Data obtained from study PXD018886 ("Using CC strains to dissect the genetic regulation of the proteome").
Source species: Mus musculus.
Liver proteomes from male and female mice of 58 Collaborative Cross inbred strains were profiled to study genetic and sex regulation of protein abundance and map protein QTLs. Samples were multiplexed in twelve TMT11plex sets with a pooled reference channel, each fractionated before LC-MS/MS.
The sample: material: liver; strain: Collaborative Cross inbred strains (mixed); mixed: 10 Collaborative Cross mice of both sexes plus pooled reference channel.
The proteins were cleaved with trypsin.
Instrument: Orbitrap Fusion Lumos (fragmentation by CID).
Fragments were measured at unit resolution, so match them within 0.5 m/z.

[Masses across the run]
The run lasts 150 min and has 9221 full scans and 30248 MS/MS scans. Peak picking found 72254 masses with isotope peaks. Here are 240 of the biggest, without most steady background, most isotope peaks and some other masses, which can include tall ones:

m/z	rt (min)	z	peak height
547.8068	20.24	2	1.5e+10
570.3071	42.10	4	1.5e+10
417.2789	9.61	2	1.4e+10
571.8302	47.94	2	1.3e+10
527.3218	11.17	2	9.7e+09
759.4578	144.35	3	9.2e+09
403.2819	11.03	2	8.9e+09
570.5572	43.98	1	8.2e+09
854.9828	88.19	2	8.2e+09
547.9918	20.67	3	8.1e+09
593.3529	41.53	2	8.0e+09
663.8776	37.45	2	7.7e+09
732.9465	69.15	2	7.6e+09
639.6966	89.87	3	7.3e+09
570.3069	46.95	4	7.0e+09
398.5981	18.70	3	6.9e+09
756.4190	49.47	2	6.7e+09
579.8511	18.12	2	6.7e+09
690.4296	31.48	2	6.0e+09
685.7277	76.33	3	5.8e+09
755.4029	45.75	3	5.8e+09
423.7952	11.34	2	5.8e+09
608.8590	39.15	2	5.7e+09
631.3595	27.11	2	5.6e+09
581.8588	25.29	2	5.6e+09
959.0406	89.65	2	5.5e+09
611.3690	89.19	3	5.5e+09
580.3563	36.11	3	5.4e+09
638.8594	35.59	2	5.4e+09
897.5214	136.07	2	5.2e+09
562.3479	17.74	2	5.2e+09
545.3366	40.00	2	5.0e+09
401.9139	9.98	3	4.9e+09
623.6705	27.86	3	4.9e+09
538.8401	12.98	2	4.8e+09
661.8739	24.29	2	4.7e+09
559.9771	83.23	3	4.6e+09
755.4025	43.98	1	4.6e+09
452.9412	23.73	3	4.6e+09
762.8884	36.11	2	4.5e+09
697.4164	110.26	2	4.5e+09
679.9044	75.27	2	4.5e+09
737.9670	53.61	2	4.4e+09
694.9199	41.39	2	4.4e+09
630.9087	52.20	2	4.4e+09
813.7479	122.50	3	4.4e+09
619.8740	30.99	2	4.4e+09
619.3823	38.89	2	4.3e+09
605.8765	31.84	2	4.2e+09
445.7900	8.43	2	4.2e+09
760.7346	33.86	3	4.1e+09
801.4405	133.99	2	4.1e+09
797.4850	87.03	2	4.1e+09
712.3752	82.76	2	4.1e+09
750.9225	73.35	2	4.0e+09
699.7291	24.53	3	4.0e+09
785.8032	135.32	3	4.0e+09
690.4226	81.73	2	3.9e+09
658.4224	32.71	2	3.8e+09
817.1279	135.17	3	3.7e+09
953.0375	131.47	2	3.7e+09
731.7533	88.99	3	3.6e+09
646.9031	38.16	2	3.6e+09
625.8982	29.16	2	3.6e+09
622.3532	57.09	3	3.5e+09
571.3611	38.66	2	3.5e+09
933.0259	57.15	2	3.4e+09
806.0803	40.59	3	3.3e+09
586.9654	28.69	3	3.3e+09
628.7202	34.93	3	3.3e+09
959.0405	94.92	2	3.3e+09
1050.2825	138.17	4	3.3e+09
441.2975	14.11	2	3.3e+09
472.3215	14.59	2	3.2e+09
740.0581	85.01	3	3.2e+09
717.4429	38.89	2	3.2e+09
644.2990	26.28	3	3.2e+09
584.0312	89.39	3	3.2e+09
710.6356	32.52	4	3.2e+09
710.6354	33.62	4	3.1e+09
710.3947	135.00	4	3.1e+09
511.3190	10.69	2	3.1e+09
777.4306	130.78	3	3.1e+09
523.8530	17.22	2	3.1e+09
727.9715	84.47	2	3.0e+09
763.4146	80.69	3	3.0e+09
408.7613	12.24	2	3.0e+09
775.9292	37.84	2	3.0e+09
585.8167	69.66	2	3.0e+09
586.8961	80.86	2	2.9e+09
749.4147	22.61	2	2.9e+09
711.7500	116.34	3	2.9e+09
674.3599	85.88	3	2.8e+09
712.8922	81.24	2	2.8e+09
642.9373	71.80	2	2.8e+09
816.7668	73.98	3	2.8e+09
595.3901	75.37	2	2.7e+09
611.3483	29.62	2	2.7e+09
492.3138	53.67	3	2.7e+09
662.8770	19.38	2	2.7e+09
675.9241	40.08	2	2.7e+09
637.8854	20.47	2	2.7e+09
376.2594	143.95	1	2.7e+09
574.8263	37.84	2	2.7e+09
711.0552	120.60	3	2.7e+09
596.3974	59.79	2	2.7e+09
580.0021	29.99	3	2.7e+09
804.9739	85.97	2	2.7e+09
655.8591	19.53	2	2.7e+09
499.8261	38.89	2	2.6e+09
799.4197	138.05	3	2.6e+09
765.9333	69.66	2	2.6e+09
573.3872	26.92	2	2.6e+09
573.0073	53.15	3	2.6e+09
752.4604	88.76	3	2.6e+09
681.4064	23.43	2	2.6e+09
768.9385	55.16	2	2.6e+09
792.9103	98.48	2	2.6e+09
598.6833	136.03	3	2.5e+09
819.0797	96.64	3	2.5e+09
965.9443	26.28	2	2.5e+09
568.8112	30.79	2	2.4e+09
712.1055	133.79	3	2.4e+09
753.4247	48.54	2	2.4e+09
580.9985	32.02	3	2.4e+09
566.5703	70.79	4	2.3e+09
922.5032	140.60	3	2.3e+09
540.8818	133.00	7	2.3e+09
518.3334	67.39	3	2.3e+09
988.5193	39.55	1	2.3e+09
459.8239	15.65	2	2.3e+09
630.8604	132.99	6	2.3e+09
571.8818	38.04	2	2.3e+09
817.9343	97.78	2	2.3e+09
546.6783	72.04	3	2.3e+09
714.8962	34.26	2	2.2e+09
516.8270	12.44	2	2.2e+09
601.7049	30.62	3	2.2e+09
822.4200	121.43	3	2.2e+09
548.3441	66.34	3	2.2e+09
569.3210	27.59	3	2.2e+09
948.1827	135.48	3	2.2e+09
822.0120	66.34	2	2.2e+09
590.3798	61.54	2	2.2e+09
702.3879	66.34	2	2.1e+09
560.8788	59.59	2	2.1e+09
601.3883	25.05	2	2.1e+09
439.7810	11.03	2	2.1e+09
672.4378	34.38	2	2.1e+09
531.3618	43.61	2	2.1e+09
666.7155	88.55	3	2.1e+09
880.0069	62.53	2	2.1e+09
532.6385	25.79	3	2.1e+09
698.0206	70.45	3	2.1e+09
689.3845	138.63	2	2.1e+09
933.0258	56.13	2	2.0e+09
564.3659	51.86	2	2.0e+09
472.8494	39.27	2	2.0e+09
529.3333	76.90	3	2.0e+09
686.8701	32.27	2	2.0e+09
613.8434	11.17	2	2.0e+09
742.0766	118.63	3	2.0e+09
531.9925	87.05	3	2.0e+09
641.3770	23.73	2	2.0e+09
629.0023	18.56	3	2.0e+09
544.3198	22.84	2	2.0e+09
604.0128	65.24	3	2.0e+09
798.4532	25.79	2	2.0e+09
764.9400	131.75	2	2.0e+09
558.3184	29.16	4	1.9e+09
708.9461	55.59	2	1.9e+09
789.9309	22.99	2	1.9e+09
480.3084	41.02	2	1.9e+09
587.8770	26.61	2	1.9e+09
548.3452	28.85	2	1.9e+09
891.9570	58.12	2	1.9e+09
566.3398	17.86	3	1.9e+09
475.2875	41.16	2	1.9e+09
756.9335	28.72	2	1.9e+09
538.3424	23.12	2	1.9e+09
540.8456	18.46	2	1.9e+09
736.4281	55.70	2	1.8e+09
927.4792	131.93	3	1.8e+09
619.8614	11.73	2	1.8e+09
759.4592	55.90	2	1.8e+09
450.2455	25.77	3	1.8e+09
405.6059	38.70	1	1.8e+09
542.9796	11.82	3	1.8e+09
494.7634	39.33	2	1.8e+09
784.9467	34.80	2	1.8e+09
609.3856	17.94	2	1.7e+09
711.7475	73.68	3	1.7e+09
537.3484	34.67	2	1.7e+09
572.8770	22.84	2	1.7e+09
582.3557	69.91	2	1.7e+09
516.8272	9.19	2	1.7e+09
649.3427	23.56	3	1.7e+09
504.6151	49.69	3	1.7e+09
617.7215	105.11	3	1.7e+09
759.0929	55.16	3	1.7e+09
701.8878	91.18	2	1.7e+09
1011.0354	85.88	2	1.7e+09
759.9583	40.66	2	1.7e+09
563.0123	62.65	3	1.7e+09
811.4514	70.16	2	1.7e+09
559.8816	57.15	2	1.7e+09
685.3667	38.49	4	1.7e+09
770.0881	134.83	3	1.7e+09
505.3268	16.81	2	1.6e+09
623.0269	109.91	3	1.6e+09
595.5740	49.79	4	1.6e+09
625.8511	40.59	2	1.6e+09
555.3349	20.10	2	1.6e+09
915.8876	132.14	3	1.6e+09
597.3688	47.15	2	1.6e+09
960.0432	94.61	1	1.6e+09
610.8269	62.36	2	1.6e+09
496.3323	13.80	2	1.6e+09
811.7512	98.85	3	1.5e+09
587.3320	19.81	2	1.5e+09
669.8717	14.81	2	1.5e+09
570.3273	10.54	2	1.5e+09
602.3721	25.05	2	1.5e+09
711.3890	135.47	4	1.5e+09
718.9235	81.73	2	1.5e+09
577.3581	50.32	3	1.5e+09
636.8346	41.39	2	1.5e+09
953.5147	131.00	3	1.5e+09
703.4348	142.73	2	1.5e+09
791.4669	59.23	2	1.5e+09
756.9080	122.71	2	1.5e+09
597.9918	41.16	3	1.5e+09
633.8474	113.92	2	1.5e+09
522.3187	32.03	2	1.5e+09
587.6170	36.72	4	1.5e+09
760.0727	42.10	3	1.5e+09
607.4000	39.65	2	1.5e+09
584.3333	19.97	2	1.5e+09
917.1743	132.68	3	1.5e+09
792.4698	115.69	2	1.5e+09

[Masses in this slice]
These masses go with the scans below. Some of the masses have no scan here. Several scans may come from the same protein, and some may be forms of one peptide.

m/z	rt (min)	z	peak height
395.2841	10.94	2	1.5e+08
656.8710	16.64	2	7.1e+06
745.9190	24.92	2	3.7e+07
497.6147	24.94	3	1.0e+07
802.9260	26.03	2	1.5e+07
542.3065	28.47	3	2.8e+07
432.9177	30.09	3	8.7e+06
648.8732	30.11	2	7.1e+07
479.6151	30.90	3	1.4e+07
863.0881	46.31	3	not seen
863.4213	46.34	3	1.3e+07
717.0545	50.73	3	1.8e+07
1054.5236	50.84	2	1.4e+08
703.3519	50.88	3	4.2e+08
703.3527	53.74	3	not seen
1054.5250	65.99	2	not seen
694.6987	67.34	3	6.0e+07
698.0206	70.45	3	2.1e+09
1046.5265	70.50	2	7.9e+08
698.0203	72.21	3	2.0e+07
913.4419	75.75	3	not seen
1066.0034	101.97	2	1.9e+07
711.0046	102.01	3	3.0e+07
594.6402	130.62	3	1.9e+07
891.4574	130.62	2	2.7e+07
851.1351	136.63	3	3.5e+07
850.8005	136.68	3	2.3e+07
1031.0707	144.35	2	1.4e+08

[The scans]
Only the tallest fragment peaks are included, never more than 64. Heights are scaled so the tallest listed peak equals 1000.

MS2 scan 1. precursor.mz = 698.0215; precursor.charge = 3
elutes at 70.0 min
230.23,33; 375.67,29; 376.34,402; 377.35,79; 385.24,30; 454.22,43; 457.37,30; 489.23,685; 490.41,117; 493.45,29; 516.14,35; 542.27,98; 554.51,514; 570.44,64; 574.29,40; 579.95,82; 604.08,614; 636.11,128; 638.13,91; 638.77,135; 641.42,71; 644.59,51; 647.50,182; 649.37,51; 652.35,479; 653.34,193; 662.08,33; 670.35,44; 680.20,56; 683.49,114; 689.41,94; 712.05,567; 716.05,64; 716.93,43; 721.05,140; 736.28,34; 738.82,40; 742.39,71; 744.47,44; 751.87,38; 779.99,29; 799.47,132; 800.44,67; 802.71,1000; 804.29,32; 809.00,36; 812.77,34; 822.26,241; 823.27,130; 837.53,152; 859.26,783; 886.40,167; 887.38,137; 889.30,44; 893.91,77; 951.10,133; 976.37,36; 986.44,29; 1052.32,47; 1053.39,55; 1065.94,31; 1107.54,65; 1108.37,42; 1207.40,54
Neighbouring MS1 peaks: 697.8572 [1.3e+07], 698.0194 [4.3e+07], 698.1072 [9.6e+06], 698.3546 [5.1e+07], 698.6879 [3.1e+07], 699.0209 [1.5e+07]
Putative peptide: [TMT6plex]-QC[Carbamidomethyl]SGC[Carbamidomethyl]PGMVSFYIK[TMT6plex]
Reliability: 99%
From: Cystathionine gamma-lyase (Cth, Q8VCN5)
Ions assigned:
* 376.34 = y1
* 489.23 = y2
* 652.35 = y3
* 799.47 = y4
* 886.40 = y5
* 636.11 = y9 2+
* 716.05 = y10 2+
* 744.47 = y11 2+
* 822.26 = b5
* 976.37 = b7
* 1107.54 = b8
* 554.51 = b8 2+
* 604.08 = b9 2+
* 647.50 = b10 2+
* 721.05 = b11 2+
* 802.71 = b12 2+
* 859.26 = b13 2+
* 804.29 = b5-H2O
* 638.13 = b10-H2O 2+
* 712.05 = b11-H2O 2+
* 377.35 = y1 isotope
* 490.41 = y2 isotope
* 653.34 = y3 isotope
* 800.44 = y4 isotope
* 823.27 = b5 isotope
* 1108.37 = b8 isotope

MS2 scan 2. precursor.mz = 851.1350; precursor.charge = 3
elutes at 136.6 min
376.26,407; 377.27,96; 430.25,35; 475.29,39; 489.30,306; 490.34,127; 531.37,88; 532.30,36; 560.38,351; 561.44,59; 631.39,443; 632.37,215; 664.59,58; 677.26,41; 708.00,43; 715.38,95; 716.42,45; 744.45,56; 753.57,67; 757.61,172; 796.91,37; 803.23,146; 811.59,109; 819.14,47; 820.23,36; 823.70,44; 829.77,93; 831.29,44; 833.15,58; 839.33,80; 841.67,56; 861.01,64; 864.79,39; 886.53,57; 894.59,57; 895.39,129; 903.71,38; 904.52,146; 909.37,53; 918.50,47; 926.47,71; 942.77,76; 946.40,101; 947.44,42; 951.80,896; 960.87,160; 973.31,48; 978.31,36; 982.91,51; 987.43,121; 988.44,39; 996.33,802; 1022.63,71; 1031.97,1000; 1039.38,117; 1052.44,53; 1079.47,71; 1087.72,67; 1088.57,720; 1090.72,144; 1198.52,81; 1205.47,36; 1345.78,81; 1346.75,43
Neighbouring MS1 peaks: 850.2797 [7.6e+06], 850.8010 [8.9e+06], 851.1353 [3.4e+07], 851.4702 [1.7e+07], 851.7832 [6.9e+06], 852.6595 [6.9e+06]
Putative peptide: [TMT6plex]-LSTPSPLDGTFC[Carbamidomethyl]VDSIAALK[TMT6plex] isolated at M+1
Reliability: 99%
From: Three-prime repair exonuclease 1 (Trex1, Q91XB0)
Ions assigned:
* 376.26 = y1
* 489.30 = y2
* 560.38 = y3
* 631.39 = y4
* 744.45 = y5
* 918.50 = y15 2+
* 430.25 = b2
* 531.37 = b3
* 715.38 = b5
* 1198.52 = b10
* 1345.78 = b11
* 753.57 = b12 2+
* 803.23 = b13 2+
* 960.87 = b16 2+
* 996.33 = b17 2+
* 1031.97 = b18 2+
* 951.80 = b16-H2O 2+
* 895.39 = b15-H2O 2+ or b15-NH3 2+
* 987.43 = b17-H2O 2+ or b17-NH3 2+
* 377.27 = y1 isotope
* 490.34 = y2 isotope
* 532.30 = b3 isotope
* 561.44 = y3 isotope
* 632.37 = y4 isotope
* 716.42 = b5 isotope
* 1346.75 = b11 isotope

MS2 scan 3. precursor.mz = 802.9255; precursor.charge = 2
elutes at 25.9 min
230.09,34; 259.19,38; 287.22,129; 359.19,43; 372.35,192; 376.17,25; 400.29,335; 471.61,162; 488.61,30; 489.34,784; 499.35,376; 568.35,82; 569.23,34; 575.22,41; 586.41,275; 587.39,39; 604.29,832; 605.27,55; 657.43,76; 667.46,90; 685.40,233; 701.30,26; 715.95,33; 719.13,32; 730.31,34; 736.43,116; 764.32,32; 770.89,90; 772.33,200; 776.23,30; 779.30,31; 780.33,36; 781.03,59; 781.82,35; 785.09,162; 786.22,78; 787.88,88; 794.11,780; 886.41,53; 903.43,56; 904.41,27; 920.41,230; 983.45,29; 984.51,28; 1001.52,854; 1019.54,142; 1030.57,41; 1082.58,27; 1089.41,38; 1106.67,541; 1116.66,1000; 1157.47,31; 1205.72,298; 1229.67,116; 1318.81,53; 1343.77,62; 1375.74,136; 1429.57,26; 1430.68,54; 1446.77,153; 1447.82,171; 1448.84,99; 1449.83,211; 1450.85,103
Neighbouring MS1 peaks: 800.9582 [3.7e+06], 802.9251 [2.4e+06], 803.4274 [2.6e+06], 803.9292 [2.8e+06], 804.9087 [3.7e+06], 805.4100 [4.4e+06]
Putative peptide: [TMT6plex]-GLVSVNSDDLNSR
Reliability: 99%
From: Cystathionine gamma-lyase (Cth, Q8VCN5)
Ions assigned:
* 376.17 = y3
* 489.34 = y4
* 604.29 = y5
* 920.41 = y8
* 1019.54 = y9
* 1106.67 = y10
* 1205.72 = y11
* 1318.81 = y12
* 287.22 = b1
* 400.29 = b2
* 499.35 = b3
* 586.41 = b4
* 685.40 = b5
* 886.41 = b7
* 1001.52 = b8
* 1116.66 = b9
* 1229.67 = b10
* 1343.77 = b11
* 1430.68 = b12
* 359.19 = y3-NH3
* 701.30 = y6-H2O
* 903.43 = y8-NH3
* 1089.41 = y10-NH3
* 568.35 = b4-H2O
* 667.46 = b5-H2O
* 259.19 = a1
* 372.35 = a2
* 657.43 = a5
* 794.11 = prec-H2O 2+
* 569.23 = b4-H2O isotope
* 605.27 = y5 isotope
* 904.41 = y8-NH3 isotope

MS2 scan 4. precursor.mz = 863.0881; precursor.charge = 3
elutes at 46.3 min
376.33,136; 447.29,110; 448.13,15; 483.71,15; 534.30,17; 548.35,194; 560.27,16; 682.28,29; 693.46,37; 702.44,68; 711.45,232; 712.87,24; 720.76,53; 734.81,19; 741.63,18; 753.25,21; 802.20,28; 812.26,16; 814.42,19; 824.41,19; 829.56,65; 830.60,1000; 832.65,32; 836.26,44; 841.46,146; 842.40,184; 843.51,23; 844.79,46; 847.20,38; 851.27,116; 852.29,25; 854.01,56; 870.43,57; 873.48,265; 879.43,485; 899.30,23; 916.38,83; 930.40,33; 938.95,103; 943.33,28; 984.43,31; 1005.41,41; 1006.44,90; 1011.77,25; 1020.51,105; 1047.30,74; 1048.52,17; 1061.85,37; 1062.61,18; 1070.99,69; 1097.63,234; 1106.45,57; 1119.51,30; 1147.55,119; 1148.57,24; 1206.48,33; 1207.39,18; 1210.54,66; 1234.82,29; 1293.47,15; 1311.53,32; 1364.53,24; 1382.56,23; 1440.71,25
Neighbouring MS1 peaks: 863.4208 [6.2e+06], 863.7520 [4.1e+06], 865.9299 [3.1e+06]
Putative peptide: [TMT6plex]-TEELQPGYSM[Oxidation]SNYMYTAK[TMT6plex]
Reliability: 99%
From: Regulator of microtubule dynamics protein 2 (Rmdn2, Q8BSE0)
Ions assigned:
* 376.33 = y1
* 447.29 = y2
* 548.35 = y3
* 711.45 = y4
* 842.40 = y5
* 1005.41 = y6
* 1440.71 = y10
* 720.76 = y10 2+
* 879.43 = y13 2+
* 702.44 = b4
* 984.43 = b7
* 1147.55 = b8
* 873.48 = b13 2+
* 938.95 = b14 2+
* 1020.51 = b15 2+
* 1070.99 = b16 2+
* 1106.45 = b17 2+
* 693.46 = y4-H2O
* 870.43 = y13-H2O 2+
* 1097.63 = b17-H2O 2+
* 830.60 = b5 or y12 2+
* 448.13 = y2 isotope
* 843.51 = y5 isotope
* 1148.57 = b8 isotope

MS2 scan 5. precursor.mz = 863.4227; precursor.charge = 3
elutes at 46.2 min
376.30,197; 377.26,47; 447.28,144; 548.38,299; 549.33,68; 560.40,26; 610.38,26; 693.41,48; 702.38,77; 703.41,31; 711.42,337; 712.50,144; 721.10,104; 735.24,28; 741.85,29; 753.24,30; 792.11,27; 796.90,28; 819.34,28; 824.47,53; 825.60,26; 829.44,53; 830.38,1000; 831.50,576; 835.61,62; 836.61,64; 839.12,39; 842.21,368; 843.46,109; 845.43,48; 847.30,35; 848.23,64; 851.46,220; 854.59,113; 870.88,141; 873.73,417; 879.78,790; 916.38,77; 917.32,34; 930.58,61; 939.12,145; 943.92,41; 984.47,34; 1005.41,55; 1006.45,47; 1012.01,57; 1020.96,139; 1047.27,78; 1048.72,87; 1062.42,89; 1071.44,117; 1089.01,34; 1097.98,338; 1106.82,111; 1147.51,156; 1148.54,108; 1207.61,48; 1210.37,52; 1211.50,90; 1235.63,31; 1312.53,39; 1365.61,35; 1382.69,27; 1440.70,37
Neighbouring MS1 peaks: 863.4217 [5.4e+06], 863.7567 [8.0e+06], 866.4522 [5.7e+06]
Putative peptide: [TMT6plex]-TEELQPGYSM[Oxidation]SNYMYTAK[TMT6plex] isolated at M+1
Reliability: 50%
Next best: [TMT6plex]-TEELQ[Deamidated]PGYSM[Oxidation]SNYMYTAK[TMT6plex] [30%]; [TMT6plex]-TEELQPGYSM[Oxidation]SN[Deamidated]YMYTAK[TMT6plex] [20%]
Deamidation and a 13C precursor both add about 1 Da.
From: Regulator of microtubule dynamics protein 2 (Rmdn2, Q8BSE0)
Ions assigned under the best match:
* 376.30 = y1
* 447.28 = y2
* 548.38 = y3
* 711.42 = y4
* 1005.41 = y6
* 560.40 = y7 2+
* 1440.70 = y10
* 721.10 = y10 2+
* 879.78 = y13 2+
* 702.38 = b4
* 830.38 = b5
* 984.47 = b7
* 1147.51 = b8
* 873.73 = b13 2+
* 939.12 = b14 2+
* 1071.44 = b16 2+
* 1106.82 = b17 2+
* 693.41 = y4-H2O
* 824.47 = y5-H2O
* 1097.98 = b17-H2O 2+
* 870.88 = y13-NH3 2+ or y13-H2O 2+
* 1062.42 = b16-H2O 2+ or b16-NH3 2+
* 377.26 = y1 isotope
* 549.33 = y3 isotope
* 703.41 = b4 isotope
* 712.50 = y4 isotope
* 825.60 = y5-H2O isotope
* 831.50 = b5 isotope
* 1148.54 = b8 isotope

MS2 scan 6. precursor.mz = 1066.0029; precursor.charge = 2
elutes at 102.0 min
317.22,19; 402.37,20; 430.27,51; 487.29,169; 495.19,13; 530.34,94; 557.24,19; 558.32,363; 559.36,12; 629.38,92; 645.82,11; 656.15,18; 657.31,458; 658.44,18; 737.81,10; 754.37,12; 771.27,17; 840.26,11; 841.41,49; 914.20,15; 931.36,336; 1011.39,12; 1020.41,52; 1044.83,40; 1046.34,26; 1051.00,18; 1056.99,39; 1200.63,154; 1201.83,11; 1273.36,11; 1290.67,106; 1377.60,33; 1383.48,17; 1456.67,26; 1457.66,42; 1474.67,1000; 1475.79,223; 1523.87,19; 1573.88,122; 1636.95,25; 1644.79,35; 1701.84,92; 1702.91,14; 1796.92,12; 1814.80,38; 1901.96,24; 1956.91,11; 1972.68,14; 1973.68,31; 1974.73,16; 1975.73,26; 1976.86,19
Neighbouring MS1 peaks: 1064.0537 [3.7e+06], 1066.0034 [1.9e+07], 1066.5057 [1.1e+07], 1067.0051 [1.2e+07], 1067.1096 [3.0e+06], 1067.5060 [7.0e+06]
Putative peptide: [TMT6plex]-SLGAVPSPFDC[Carbamidomethyl]YLC[Carbamidomethyl]C[Carbamidomethyl]R
Reliability: 99%
From: Cystathionine gamma-lyase (Cth, Q8VCN5)
Ions assigned:
* 495.19 = y3
* 931.36 = y6
* 1046.34 = y7
* 1290.67 = y9
* 1377.60 = y10
* 1474.67 = y11
* 1573.88 = y12
* 1644.79 = y13
* 1701.84 = y14
* 1814.80 = y15
* 430.27 = b2
* 487.29 = b3
* 558.32 = b4
* 657.31 = b5
* 841.41 = b7
* 1200.63 = b10
* 1636.95 = b13
* 1956.91 = b15
* 1456.67 = y11-H2O
* 1457.66 = y11-NH3
* 530.34 = a4
* 629.38 = a5
* 1056.99 = prec-H2O 2+
* 559.36 = b4 isotope
* 658.44 = b5 isotope
* 1475.79 = y11 isotope
* 1702.91 = y14 isotope

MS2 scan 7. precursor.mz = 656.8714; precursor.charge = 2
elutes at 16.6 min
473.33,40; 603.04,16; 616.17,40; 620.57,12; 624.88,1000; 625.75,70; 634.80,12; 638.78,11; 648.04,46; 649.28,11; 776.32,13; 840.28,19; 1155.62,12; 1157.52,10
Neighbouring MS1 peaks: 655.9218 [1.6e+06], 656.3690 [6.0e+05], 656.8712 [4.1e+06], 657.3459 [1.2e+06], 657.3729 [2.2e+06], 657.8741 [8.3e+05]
Putative peptide: [TMT6plex]-TTM[Oxidation]NFPK[TMT6plex]
Reliability: 90%
From: Regulator of microtubule dynamics protein 2 (Rmdn2, Q8BSE0)
Ions assigned:
* 473.33 = y2
* 648.04 = prec-H2O 2+

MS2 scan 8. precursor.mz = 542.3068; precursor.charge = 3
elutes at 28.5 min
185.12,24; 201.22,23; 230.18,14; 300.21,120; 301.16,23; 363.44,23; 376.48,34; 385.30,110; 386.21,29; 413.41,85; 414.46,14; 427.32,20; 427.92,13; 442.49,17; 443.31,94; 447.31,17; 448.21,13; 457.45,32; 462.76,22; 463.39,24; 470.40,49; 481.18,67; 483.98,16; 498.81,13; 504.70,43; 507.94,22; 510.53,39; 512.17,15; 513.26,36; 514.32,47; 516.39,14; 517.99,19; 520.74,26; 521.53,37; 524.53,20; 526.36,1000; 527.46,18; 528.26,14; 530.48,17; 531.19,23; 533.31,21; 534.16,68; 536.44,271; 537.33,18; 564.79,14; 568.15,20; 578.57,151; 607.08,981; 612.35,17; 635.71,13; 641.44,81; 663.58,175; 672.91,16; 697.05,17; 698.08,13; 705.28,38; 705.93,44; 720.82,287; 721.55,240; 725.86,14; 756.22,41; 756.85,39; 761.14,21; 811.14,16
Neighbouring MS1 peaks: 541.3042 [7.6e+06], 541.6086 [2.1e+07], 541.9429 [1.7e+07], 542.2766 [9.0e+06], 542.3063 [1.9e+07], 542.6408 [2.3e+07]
Putative peptide: LADIGAC[Carbamidomethyl]AQIVHK[TMT6plex]
Reliability: 99%
From: Cystathionine gamma-lyase (Cth, Q8VCN5)
Ions assigned:
* 376.48 = y1
* 578.57 = y8 2+
* 607.08 = y9 2+
* 663.58 = y10 2+
* 720.82 = y11 2+
* 185.12 = b2
* 300.21 = b3
* 413.41 = b4
* 470.40 = b5
* 385.30 = a4
* 536.44 = prec-H2O 3+
* 414.46 = b4 isotope

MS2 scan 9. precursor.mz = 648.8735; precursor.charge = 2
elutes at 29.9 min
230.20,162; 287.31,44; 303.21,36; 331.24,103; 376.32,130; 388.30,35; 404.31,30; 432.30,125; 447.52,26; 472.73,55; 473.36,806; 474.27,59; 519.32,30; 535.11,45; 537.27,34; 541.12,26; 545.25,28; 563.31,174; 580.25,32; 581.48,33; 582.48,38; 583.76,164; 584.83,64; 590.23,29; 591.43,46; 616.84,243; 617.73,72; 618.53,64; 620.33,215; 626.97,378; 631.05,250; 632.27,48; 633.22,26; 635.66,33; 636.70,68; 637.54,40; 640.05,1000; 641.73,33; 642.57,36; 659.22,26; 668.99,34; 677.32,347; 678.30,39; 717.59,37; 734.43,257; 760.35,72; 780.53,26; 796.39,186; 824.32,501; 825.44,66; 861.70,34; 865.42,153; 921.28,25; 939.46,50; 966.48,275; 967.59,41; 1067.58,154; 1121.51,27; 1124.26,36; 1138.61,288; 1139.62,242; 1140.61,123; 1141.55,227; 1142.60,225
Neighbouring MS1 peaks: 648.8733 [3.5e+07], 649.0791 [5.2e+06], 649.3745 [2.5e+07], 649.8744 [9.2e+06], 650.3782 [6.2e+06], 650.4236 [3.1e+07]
Putative peptide: [TMT6plex]-TTMNFPK[TMT6plex]
Reliability: 99%
From: Regulator of microtubule dynamics protein 2 (Rmdn2, Q8BSE0)
Ions assigned:
* 376.32 = y1
* 473.36 = y2
* 620.33 = y3
* 734.43 = y4
* 865.42 = y5
* 966.48 = y6
* 331.24 = b1
* 432.30 = b2
* 563.31 = b3
* 677.32 = b4
* 824.32 = b5
* 545.25 = b3-H2O
* 303.21 = a1
* 404.31 = a2
* 796.39 = a5
* 640.05 = prec-H2O 2+
* 474.27 = y2 isotope
* 678.30 = b4 isotope
* 825.44 = b5 isotope
* 967.59 = y6 isotope

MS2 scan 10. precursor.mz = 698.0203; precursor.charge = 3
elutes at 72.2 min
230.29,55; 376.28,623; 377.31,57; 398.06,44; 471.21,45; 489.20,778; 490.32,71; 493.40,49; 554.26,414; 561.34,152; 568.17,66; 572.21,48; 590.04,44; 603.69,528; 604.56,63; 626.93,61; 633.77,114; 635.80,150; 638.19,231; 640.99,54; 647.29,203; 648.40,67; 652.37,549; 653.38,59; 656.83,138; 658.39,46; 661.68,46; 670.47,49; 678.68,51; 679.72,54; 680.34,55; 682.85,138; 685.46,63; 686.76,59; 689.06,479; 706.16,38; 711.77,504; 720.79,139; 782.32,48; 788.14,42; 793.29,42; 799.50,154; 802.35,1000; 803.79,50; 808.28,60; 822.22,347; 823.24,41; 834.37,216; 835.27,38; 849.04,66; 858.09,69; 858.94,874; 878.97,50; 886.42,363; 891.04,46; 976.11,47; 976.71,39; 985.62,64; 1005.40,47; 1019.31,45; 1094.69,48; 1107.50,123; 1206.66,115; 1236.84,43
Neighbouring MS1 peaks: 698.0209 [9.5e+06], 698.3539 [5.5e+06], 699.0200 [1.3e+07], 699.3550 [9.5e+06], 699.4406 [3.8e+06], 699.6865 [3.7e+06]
The same precursor as scan 1, but 2 min later. Recurring here: scan 1's b12 2+, b13 2+, y1, y2, y3, y4, y5 and y9 2+.
Putative peptide: [TMT6plex]-QC[Carbamidomethyl]SGC[Carbamidomethyl]PGMVSFYIK[TMT6plex]
Reliability: 99%
From: Cystathionine gamma-lyase (Cth, Q8VCN5)
Ions assigned:
* 376.28 = y1
* 489.20 = y2
* 652.37 = y3
* 799.50 = y4
* 886.42 = y5
* 985.62 = y6
* 493.40 = y6 2+
* 635.80 = y9 2+
* 788.14 = y12 2+
* 822.22 = b5
* 1107.50 = b8
* 554.26 = b8 2+
* 1206.66 = b9
* 603.69 = b9 2+
* 647.29 = b10 2+
* 720.79 = b11 2+
* 802.35 = b12 2+
* 858.94 = b13 2+
* 638.19 = b10-H2O 2+
* 711.77 = b11-H2O 2+
* 377.31 = y1 isotope
* 653.38 = y3 isotope
* 823.24 = b5 isotope

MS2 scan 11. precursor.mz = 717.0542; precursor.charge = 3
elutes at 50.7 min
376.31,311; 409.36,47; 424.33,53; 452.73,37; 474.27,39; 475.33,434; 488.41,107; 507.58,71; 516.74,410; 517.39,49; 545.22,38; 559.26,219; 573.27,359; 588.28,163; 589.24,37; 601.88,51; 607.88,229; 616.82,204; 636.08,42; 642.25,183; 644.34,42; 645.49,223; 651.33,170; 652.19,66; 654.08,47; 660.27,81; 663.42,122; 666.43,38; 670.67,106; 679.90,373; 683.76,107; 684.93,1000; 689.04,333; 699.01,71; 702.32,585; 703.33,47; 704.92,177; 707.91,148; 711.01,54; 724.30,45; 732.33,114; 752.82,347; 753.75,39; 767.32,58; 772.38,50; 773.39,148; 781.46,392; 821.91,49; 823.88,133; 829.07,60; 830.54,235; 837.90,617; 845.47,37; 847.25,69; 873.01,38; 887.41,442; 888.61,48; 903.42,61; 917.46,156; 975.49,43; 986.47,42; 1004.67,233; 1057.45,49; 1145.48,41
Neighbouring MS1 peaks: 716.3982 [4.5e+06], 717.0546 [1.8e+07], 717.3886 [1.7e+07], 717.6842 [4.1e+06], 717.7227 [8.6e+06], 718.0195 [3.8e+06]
Putative peptide: [TMT6plex]-MFSHDGAGLSSGAGGLVK[TMT6plex]
Reliability: 99%
From: Rapamycin-insensitive companion of mTOR (Rictor, Q6QI06)
Ions assigned:
* 376.31 = y1
* 475.33 = y2
* 645.49 = y4
* 702.32 = y5
* 773.39 = y6
* 830.54 = y7
* 917.46 = y8
* 1004.67 = y9
* 559.26 = y10 2+
* 732.33 = b4
* 847.25 = b5
* 424.33 = b5 2+
* 452.73 = b6 2+
* 975.49 = b7
* 488.41 = b7 2+
* 516.74 = b8 2+
* 1145.48 = b9
* 573.27 = b9 2+
* 616.82 = b10 2+
* 660.27 = b11 2+
* 689.04 = b12 2+
* 724.30 = b13 2+
* 752.82 = b14 2+
* 781.46 = b15 2+
* 837.90 = b16 2+
* 887.41 = b17 2+
* 607.88 = b10-H2O 2+
* 651.33 = b11-H2O 2+
* 679.90 = b12-H2O 2+
* 588.28 = y3 or y11 2+
* 703.33 = y5 isotope

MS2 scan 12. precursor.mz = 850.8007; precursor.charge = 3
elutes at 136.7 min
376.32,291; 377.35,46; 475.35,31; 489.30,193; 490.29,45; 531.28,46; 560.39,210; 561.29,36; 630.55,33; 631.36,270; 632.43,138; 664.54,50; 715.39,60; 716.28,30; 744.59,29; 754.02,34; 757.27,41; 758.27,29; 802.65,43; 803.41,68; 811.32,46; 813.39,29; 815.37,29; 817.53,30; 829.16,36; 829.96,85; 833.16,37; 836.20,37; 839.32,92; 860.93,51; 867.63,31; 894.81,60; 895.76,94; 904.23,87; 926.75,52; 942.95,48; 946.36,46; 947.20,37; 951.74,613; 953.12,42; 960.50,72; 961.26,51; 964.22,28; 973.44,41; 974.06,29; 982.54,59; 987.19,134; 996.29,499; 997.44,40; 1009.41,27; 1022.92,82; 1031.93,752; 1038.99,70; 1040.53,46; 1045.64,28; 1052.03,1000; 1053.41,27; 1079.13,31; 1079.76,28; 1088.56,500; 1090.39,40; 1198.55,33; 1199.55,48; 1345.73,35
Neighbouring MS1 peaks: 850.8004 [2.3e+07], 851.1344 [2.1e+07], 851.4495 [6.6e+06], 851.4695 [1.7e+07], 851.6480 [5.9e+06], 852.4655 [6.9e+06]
Putative peptide: [TMT6plex]-LSTPSPLDGTFC[Carbamidomethyl]VDSIAALK[TMT6plex]
Reliability: 99%
From: Three-prime repair exonuclease 1 (Trex1, Q91XB0)
Ions assigned:
* 376.32 = y1
* 489.30 = y2
* 560.39 = y3
* 631.36 = y4
* 1045.64 = y8
* 531.28 = b3
* 715.39 = b5
* 1040.53 = b8
* 1198.55 = b10
* 1345.73 = b11
* 904.23 = b15 2+
* 960.50 = b16 2+
* 996.29 = b17 2+
* 1031.93 = b18 2+
* 1088.56 = b19 2+
* 1052.03 = y18-H2O 2+
* 951.74 = b16-H2O 2+
* 987.19 = b17-H2O 2+
* 1022.92 = b18-H2O 2+ or b18-NH3 2+
* 377.35 = y1 isotope
* 490.29 = y2 isotope
* 561.29 = y3 isotope
* 632.43 = y4 isotope
* 716.28 = b5 isotope

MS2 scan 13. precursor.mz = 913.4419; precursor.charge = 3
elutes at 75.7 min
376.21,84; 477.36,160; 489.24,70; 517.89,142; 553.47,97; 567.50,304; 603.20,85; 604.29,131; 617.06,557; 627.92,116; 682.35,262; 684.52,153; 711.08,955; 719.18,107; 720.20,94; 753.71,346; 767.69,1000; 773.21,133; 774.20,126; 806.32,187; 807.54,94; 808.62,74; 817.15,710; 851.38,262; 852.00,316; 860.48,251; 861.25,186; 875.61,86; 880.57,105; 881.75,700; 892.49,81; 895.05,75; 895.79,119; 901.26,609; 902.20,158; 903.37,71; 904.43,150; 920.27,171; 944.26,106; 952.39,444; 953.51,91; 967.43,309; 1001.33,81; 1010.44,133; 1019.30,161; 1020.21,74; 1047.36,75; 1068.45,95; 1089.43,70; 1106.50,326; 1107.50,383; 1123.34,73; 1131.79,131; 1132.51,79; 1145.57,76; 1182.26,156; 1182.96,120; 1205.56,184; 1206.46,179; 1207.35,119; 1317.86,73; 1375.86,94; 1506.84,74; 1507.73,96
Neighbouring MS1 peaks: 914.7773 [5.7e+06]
Relative to scan 3, the neutral mass is about 1133.47 Da heavier. Recurring here: that scan's y3, y4, y5, y8, y9, y10 and y11.
Putative peptide: [TMT6plex]-YMNGHSDVVMGLVSVNSDDLNSR
Reliability: 99%
From: Cystathionine gamma-lyase (Cth, Q8VCN5)
Ions assigned:
* 376.21 = y3
* 489.24 = y4
* 604.29 = y5
* 719.18 = y6
* 806.32 = y7
* 920.27 = y8
* 1019.30 = y9
* 1106.50 = y10
* 1205.56 = y11
* 603.20 = y11 2+
* 1506.84 = y14
* 753.71 = y14 2+
* 517.89 = b7 2+
* 567.50 = b8 2+
* 617.06 = b9 2+
* 711.08 = b11 2+
* 767.69 = b12 2+
* 817.15 = b13 2+
* 860.48 = b14 2+
* 967.43 = b16 2+
* 1010.44 = b17 2+
* 1068.45 = b18 2+
* 1182.26 = b20 2+
* 1089.43 = y10-NH3
* 851.38 = b14-H2O 2+
* 682.35 = b10 2+ or y19 3+
* 1020.21 = y9 isotope

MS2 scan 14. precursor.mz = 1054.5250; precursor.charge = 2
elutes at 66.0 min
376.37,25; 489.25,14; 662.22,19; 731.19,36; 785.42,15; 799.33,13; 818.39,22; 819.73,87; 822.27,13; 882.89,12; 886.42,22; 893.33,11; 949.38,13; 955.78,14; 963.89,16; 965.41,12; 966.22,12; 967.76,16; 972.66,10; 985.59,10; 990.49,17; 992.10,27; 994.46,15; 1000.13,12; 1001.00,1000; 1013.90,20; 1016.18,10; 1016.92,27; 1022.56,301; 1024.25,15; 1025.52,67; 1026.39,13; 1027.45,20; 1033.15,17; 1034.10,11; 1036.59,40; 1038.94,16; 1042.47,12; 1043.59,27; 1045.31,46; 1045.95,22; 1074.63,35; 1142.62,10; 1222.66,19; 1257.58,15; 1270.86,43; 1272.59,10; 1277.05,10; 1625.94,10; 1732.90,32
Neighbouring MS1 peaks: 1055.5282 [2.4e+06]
Putative peptide: [TMT6plex]-QC[Carbamidomethyl]SGC[Carbamidomethyl]PGM[Oxidation]VSFYIK[TMT6plex]
Reliability: 90%
From: Cystathionine gamma-lyase (Cth, Q8VCN5)
Ions assigned:
* 376.37 = y1
* 886.42 = y5

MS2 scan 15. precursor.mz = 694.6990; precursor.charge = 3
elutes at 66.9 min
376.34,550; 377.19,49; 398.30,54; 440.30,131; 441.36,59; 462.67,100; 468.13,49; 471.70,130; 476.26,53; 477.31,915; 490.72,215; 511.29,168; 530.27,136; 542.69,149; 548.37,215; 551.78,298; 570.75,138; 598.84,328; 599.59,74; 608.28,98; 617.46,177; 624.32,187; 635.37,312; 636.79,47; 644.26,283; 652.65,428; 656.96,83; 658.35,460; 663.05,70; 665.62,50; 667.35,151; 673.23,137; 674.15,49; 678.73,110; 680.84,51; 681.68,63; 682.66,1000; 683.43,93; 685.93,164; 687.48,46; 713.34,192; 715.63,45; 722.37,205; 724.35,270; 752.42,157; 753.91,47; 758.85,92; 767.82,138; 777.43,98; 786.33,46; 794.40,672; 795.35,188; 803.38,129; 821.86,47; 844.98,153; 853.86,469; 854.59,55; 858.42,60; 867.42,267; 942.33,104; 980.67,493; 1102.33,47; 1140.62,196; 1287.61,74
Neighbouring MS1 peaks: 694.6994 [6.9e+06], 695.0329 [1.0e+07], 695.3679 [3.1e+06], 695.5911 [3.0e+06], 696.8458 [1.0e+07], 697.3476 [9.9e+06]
Putative peptide: [TMT6plex]-PLALGADIC[Carbamidomethyl]M[Oxidation]C[Carbamidomethyl]SATK[TMT6plex]
Reliability: 99%
From: Cystathionine gamma-lyase (Cth, Q8VCN5)
Ions assigned:
* 376.34 = y1
* 477.31 = y2
* 548.37 = y3
* 635.37 = y4
* 398.30 = y5 2+
* 942.33 = y6
* 471.70 = y6 2+
* 1102.33 = y7
* 551.78 = y7 2+
* 608.28 = y8 2+
* 786.33 = y12 2+
* 821.86 = y13 2+
* 440.30 = b2
* 511.29 = b3
* 624.32 = b4
* 752.42 = b6
* 867.42 = b7
* 980.67 = b8
* 490.72 = b8 2+
* 1140.62 = b9
* 570.75 = b9 2+
* 1287.61 = b10
* 644.26 = b10 2+
* 724.35 = b11 2+
* 767.82 = b12 2+
* 803.38 = b13 2+
* 853.86 = b14 2+
* 542.69 = y7-H2O 2+
* 656.96 = y9-H2O 2+
* 758.85 = b12-H2O 2+
* 794.40 = b13-H2O 2+
* 844.98 = b14-H2O 2+
* 777.43 = y5-H2O or y12-H2O 2+
* 377.19 = y1 isotope

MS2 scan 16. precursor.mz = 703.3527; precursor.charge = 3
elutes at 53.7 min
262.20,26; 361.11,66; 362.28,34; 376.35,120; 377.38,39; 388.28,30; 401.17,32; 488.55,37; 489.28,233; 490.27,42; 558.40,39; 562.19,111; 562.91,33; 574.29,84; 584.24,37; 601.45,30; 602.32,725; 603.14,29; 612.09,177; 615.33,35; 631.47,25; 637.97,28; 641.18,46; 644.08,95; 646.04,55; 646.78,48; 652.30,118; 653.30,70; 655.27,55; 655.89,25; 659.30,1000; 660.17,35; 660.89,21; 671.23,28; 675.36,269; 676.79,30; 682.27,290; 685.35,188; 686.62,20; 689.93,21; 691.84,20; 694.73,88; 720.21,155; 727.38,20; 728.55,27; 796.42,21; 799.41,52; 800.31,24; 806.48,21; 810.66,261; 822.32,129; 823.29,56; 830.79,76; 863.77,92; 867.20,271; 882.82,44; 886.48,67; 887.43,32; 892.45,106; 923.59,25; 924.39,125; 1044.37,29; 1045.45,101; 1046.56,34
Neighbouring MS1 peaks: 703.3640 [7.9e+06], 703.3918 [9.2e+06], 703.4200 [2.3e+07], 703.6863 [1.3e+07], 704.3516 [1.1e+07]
Relative to scan 1, the neutral mass is about 15.99 Da heavier. The peaks in common include scan 1's b5, y1, y2, y3, y4 and y5. Moved by the same mass, divided by the ion's charge: that scan's b8 2+ to 562.19, b9 2+ to 612.09, b10 2+ to 655.27, b12 2+ to 810.66, y9 2+ to 644.08.
Putative peptide: [TMT6plex]-QC[Carbamidomethyl]SGC[Carbamidomethyl]PGM[Oxidation]VSFYIK[TMT6plex]
Reliability: 90%
From: Cystathionine gamma-lyase (Cth, Q8VCN5)
Ions assigned:
* 376.35 = y1
* 489.28 = y2
* 652.30 = y3
* 799.41 = y4
* 886.48 = y5
* 644.08 = y9 2+
* 822.32 = b5
* 562.19 = b8 2+
* 612.09 = b9 2+
* 655.27 = b10 2+
* 810.66 = b12 2+
* 867.20 = b13 2+ or y13-H2O 2+
* 377.38 = y1 isotope
* 800.31 = y4 isotope
* 823.29 = b5 isotope
* 887.43 = y5 isotope

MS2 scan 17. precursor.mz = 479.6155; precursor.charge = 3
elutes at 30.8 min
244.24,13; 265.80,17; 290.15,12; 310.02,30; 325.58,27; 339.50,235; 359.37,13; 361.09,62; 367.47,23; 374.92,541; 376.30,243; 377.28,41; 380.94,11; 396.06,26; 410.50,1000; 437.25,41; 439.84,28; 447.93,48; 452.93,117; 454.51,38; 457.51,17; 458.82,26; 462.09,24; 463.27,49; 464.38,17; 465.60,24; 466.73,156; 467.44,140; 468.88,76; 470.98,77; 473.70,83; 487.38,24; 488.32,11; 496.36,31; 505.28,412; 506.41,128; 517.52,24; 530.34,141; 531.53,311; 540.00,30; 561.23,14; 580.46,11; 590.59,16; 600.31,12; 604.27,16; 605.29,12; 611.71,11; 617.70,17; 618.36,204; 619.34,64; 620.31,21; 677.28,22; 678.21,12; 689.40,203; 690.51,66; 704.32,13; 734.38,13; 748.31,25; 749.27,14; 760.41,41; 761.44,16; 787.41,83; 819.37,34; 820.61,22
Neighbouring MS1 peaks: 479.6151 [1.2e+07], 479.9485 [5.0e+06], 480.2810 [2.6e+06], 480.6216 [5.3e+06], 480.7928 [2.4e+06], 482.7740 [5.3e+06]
Putative peptide: [TMT6plex]-YHFAALEK[TMT6plex]
Reliability: 99%
From: CWF19-like protein 1 (Cwf19l1, Q8CI33)
Ions assigned:
* 376.30 = y1
* 505.28 = y2
* 618.36 = y3
* 689.40 = y4
* 760.41 = y5
* 530.34 = b2
* 677.28 = b3
* 339.50 = b3 2+
* 748.31 = b4
* 374.92 = b4 2+
* 819.37 = b5
* 410.50 = b5 2+
* 466.73 = b6 2+
* 531.53 = b7 2+
* 473.70 = prec-H2O 3+
* 377.28 = y1 isotope
* 506.41 = y2 isotope
* 619.34 = y3 isotope
* 678.21 = b3 isotope
* 690.51 = y4 isotope
* 749.27 = b4 isotope
* 761.44 = y5 isotope

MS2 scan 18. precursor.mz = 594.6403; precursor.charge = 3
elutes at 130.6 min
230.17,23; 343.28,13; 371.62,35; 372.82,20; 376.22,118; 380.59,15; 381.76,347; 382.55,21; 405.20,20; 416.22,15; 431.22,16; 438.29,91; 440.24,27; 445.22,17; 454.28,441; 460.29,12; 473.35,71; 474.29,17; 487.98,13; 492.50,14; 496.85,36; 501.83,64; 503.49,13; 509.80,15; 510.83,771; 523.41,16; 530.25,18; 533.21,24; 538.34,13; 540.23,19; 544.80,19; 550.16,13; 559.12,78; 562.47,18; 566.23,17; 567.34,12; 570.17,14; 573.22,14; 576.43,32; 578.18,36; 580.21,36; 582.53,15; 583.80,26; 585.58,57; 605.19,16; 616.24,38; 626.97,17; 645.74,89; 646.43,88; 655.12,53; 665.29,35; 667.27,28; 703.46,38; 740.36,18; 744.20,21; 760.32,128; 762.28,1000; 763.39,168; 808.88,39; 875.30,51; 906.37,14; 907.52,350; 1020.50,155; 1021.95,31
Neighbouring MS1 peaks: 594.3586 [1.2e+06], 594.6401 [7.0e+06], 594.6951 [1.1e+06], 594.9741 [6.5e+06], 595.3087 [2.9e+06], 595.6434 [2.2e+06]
Putative peptide: [TMT6plex]-DASLSGFLPSFQHF
Reliability: 99%
From: Cystathionine gamma-lyase (Cth, Q8VCN5)
Ions assigned:
* 578.18 = y4
* 665.29 = y5
* 762.28 = y6
* 381.76 = y6 2+
* 875.30 = y7
* 438.29 = y7 2+
* 583.80 = y10 2+
* 616.24 = b4
* 760.32 = b6
* 907.52 = b7
* 454.28 = b7 2+
* 1020.50 = b8
* 510.83 = b8 2+
* 808.88 = b13 2+
* 744.20 = y6-H2O
* 501.83 = b8-H2O 2+
* 667.27 = b11-H2O 2+
* 763.39 = y6 isotope

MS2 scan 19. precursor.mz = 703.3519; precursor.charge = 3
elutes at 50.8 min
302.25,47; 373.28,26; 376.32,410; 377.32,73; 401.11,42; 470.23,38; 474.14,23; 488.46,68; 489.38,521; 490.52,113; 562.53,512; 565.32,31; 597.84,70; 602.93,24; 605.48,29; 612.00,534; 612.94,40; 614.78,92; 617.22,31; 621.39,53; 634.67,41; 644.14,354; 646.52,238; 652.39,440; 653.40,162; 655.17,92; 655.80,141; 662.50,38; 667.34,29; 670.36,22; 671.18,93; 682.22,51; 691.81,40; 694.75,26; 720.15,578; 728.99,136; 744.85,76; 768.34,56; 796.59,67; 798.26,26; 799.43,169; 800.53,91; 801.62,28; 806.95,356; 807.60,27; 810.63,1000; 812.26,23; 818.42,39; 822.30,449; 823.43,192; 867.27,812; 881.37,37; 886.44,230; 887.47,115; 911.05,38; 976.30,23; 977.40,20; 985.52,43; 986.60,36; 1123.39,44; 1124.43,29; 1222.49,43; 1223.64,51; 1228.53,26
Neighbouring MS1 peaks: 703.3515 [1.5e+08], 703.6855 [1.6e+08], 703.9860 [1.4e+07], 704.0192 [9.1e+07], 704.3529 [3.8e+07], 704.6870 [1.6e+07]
The same precursor as scan 16, but 3 min earlier. The peaks in common include that scan's b10 2+, b12 2+, y1, y2, y3, y4, y5 and y9 2+.
Putative peptide: [TMT6plex]-QC[Carbamidomethyl]SGC[Carbamidomethyl]PGM[Oxidation]VSFYIK[TMT6plex]
Reliability: 99%
From: Cystathionine gamma-lyase (Cth, Q8VCN5)
Ions assigned:
* 376.32 = y1
* 489.38 = y2
* 652.39 = y3
* 799.43 = y4
* 886.44 = y5
* 985.52 = y6
* 644.14 = y9 2+
* 822.30 = b5
* 976.30 = b7
* 1123.39 = b8
* 562.53 = b8 2+
* 1222.49 = b9
* 612.00 = b9 2+
* 655.17 = b10 2+
* 728.99 = b11 2+
* 810.63 = b12 2+
* 867.27 = b13 2+
* 646.52 = b10-H2O 2+
* 377.32 = y1 isotope
* 490.52 = y2 isotope
* 653.40 = y3 isotope
* 800.53 = y4 isotope
* 823.43 = b5 isotope
* 887.47 = y5 isotope
* 1124.43 = b8 isotope

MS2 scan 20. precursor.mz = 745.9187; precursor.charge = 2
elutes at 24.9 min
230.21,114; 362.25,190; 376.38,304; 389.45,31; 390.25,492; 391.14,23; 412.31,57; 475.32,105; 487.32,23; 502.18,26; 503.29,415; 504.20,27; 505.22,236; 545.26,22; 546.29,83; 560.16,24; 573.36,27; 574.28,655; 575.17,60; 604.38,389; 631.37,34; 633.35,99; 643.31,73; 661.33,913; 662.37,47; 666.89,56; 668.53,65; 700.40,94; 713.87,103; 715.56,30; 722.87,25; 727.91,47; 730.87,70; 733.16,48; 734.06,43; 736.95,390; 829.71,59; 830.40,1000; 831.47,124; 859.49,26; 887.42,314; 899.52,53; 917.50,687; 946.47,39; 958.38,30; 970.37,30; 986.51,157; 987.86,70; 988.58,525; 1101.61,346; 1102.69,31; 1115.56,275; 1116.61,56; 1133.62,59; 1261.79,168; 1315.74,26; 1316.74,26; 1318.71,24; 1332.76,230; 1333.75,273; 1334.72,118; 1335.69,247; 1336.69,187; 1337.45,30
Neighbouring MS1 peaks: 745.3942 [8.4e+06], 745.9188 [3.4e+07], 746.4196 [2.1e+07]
Putative peptide: [TMT6plex]-C[Carbamidomethyl]LASPEVEK[TMT6plex]
Reliability: 99%
From: CWF19-like protein 1 (Cwf19l1, Q8CI33)
Ions assigned:
* 376.38 = y1
* 505.22 = y2
* 604.38 = y3
* 830.40 = y5
* 917.50 = y6
* 988.58 = y7
* 1101.61 = y8
* 390.25 = b1
* 503.29 = b2
* 574.28 = b3
* 661.33 = b4
* 887.42 = b6
* 986.51 = b7
* 1115.56 = b8
* 487.32 = y2-H2O
* 899.52 = y6-H2O
* 643.31 = b4-H2O
* 362.25 = a1
* 475.32 = a2
* 546.29 = a3
* 633.35 = a4
* 859.49 = a6
* 736.95 = prec-H2O 2+
* 391.14 = b1 isotope
* 504.20 = b2 isotope
* 575.17 = b3 isotope
* 662.37 = b4 isotope
* 831.47 = y5 isotope
* 1102.69 = y8 isotope
* 1116.61 = b8 isotope

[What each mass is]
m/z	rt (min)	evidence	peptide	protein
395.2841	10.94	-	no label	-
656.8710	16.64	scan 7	[TMT6plex]-TTM[Oxidation]NFPK[TMT6plex]	Rmdn2
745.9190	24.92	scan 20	[TMT6plex]-C[Carbamidomethyl]LASPEVEK[TMT6plex]	Cwf19l1
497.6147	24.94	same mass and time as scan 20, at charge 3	[TMT6plex]-C[Carbamidomethyl]LASPEVEK[TMT6plex]	Cwf19l1
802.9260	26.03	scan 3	[TMT6plex]-GLVSVNSDDLNSR	Cth
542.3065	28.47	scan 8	LADIGAC[Carbamidomethyl]AQIVHK[TMT6plex]	Cth
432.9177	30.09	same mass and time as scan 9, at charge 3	[TMT6plex]-TTMNFPK[TMT6plex]	Rmdn2
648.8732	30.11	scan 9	[TMT6plex]-TTMNFPK[TMT6plex]	Rmdn2
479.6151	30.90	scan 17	[TMT6plex]-YHFAALEK[TMT6plex]	Cwf19l1
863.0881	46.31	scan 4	[TMT6plex]-TEELQPGYSM[Oxidation]SNYMYTAK[TMT6plex]	Rmdn2
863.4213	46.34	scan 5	[TMT6plex]-TEELQPGYSM[Oxidation]SNYMYTAK[TMT6plex] isolated at M+1 (uncertain)	Rmdn2
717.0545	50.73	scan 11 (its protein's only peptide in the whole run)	[TMT6plex]-MFSHDGAGLSSGAGGLVK[TMT6plex]	Rictor (rests on one peptide)
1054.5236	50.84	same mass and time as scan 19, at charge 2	[TMT6plex]-QC[Carbamidomethyl]SGC[Carbamidomethyl]PGM[Oxidation]VSFYIK[TMT6plex]	Cth
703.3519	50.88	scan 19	[TMT6plex]-QC[Carbamidomethyl]SGC[Carbamidomethyl]PGM[Oxidation]VSFYIK[TMT6plex]	Cth
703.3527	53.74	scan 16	[TMT6plex]-QC[Carbamidomethyl]SGC[Carbamidomethyl]PGM[Oxidation]VSFYIK[TMT6plex]	Cth
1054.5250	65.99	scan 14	[TMT6plex]-QC[Carbamidomethyl]SGC[Carbamidomethyl]PGM[Oxidation]VSFYIK[TMT6plex]	Cth
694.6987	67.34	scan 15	[TMT6plex]-PLALGADIC[Carbamidomethyl]M[Oxidation]C[Carbamidomethyl]SATK[TMT6plex]	Cth
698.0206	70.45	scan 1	[TMT6plex]-QC[Carbamidomethyl]SGC[Carbamidomethyl]PGMVSFYIK[TMT6plex]	Cth
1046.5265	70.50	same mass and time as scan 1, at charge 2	[TMT6plex]-QC[Carbamidomethyl]SGC[Carbamidomethyl]PGMVSFYIK[TMT6plex]	Cth
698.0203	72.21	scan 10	[TMT6plex]-QC[Carbamidomethyl]SGC[Carbamidomethyl]PGMVSFYIK[TMT6plex]	Cth
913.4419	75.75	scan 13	[TMT6plex]-YMNGHSDVVMGLVSVNSDDLNSR	Cth
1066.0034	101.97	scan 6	[TMT6plex]-SLGAVPSPFDC[Carbamidomethyl]YLC[Carbamidomethyl]C[Carbamidomethyl]R	Cth
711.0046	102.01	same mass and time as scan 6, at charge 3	[TMT6plex]-SLGAVPSPFDC[Carbamidomethyl]YLC[Carbamidomethyl]C[Carbamidomethyl]R	Cth
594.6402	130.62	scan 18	[TMT6plex]-DASLSGFLPSFQHF	Cth
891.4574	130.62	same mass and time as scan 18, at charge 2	[TMT6plex]-DASLSGFLPSFQHF	Cth
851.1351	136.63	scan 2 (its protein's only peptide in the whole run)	[TMT6plex]-LSTPSPLDGTFC[Carbamidomethyl]VDSIAALK[TMT6plex] isolated at M+1	Trex1 (rests on one peptide)
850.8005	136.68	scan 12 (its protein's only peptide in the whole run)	[TMT6plex]-LSTPSPLDGTFC[Carbamidomethyl]VDSIAALK[TMT6plex]	Trex1 (rests on one peptide)
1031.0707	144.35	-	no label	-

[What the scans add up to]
- Scans 1, 3, 6, 8, 10, 13, 14, 15, 16, 18 and 19: 7 peptides of Cystathionine gamma-lyase (Cth, Q8VCN5). These scans cover residues 4-17, 165-177, 197-234, 241-256 and 305-318 of its 398 residues.
- Scans 4, 5, 7 and 9: 2 peptides of Regulator of microtubule dynamics protein 2 (Rmdn2, Q8BSE0). These scans cover residues 35-41 and 349-366 of its 410 residues.
- Scans 17 and 20: 2 peptides of CWF19-like protein 1 (Cwf19l1, Q8CI33). These scans cover residues 192-199 and 330-338 of its 537 residues.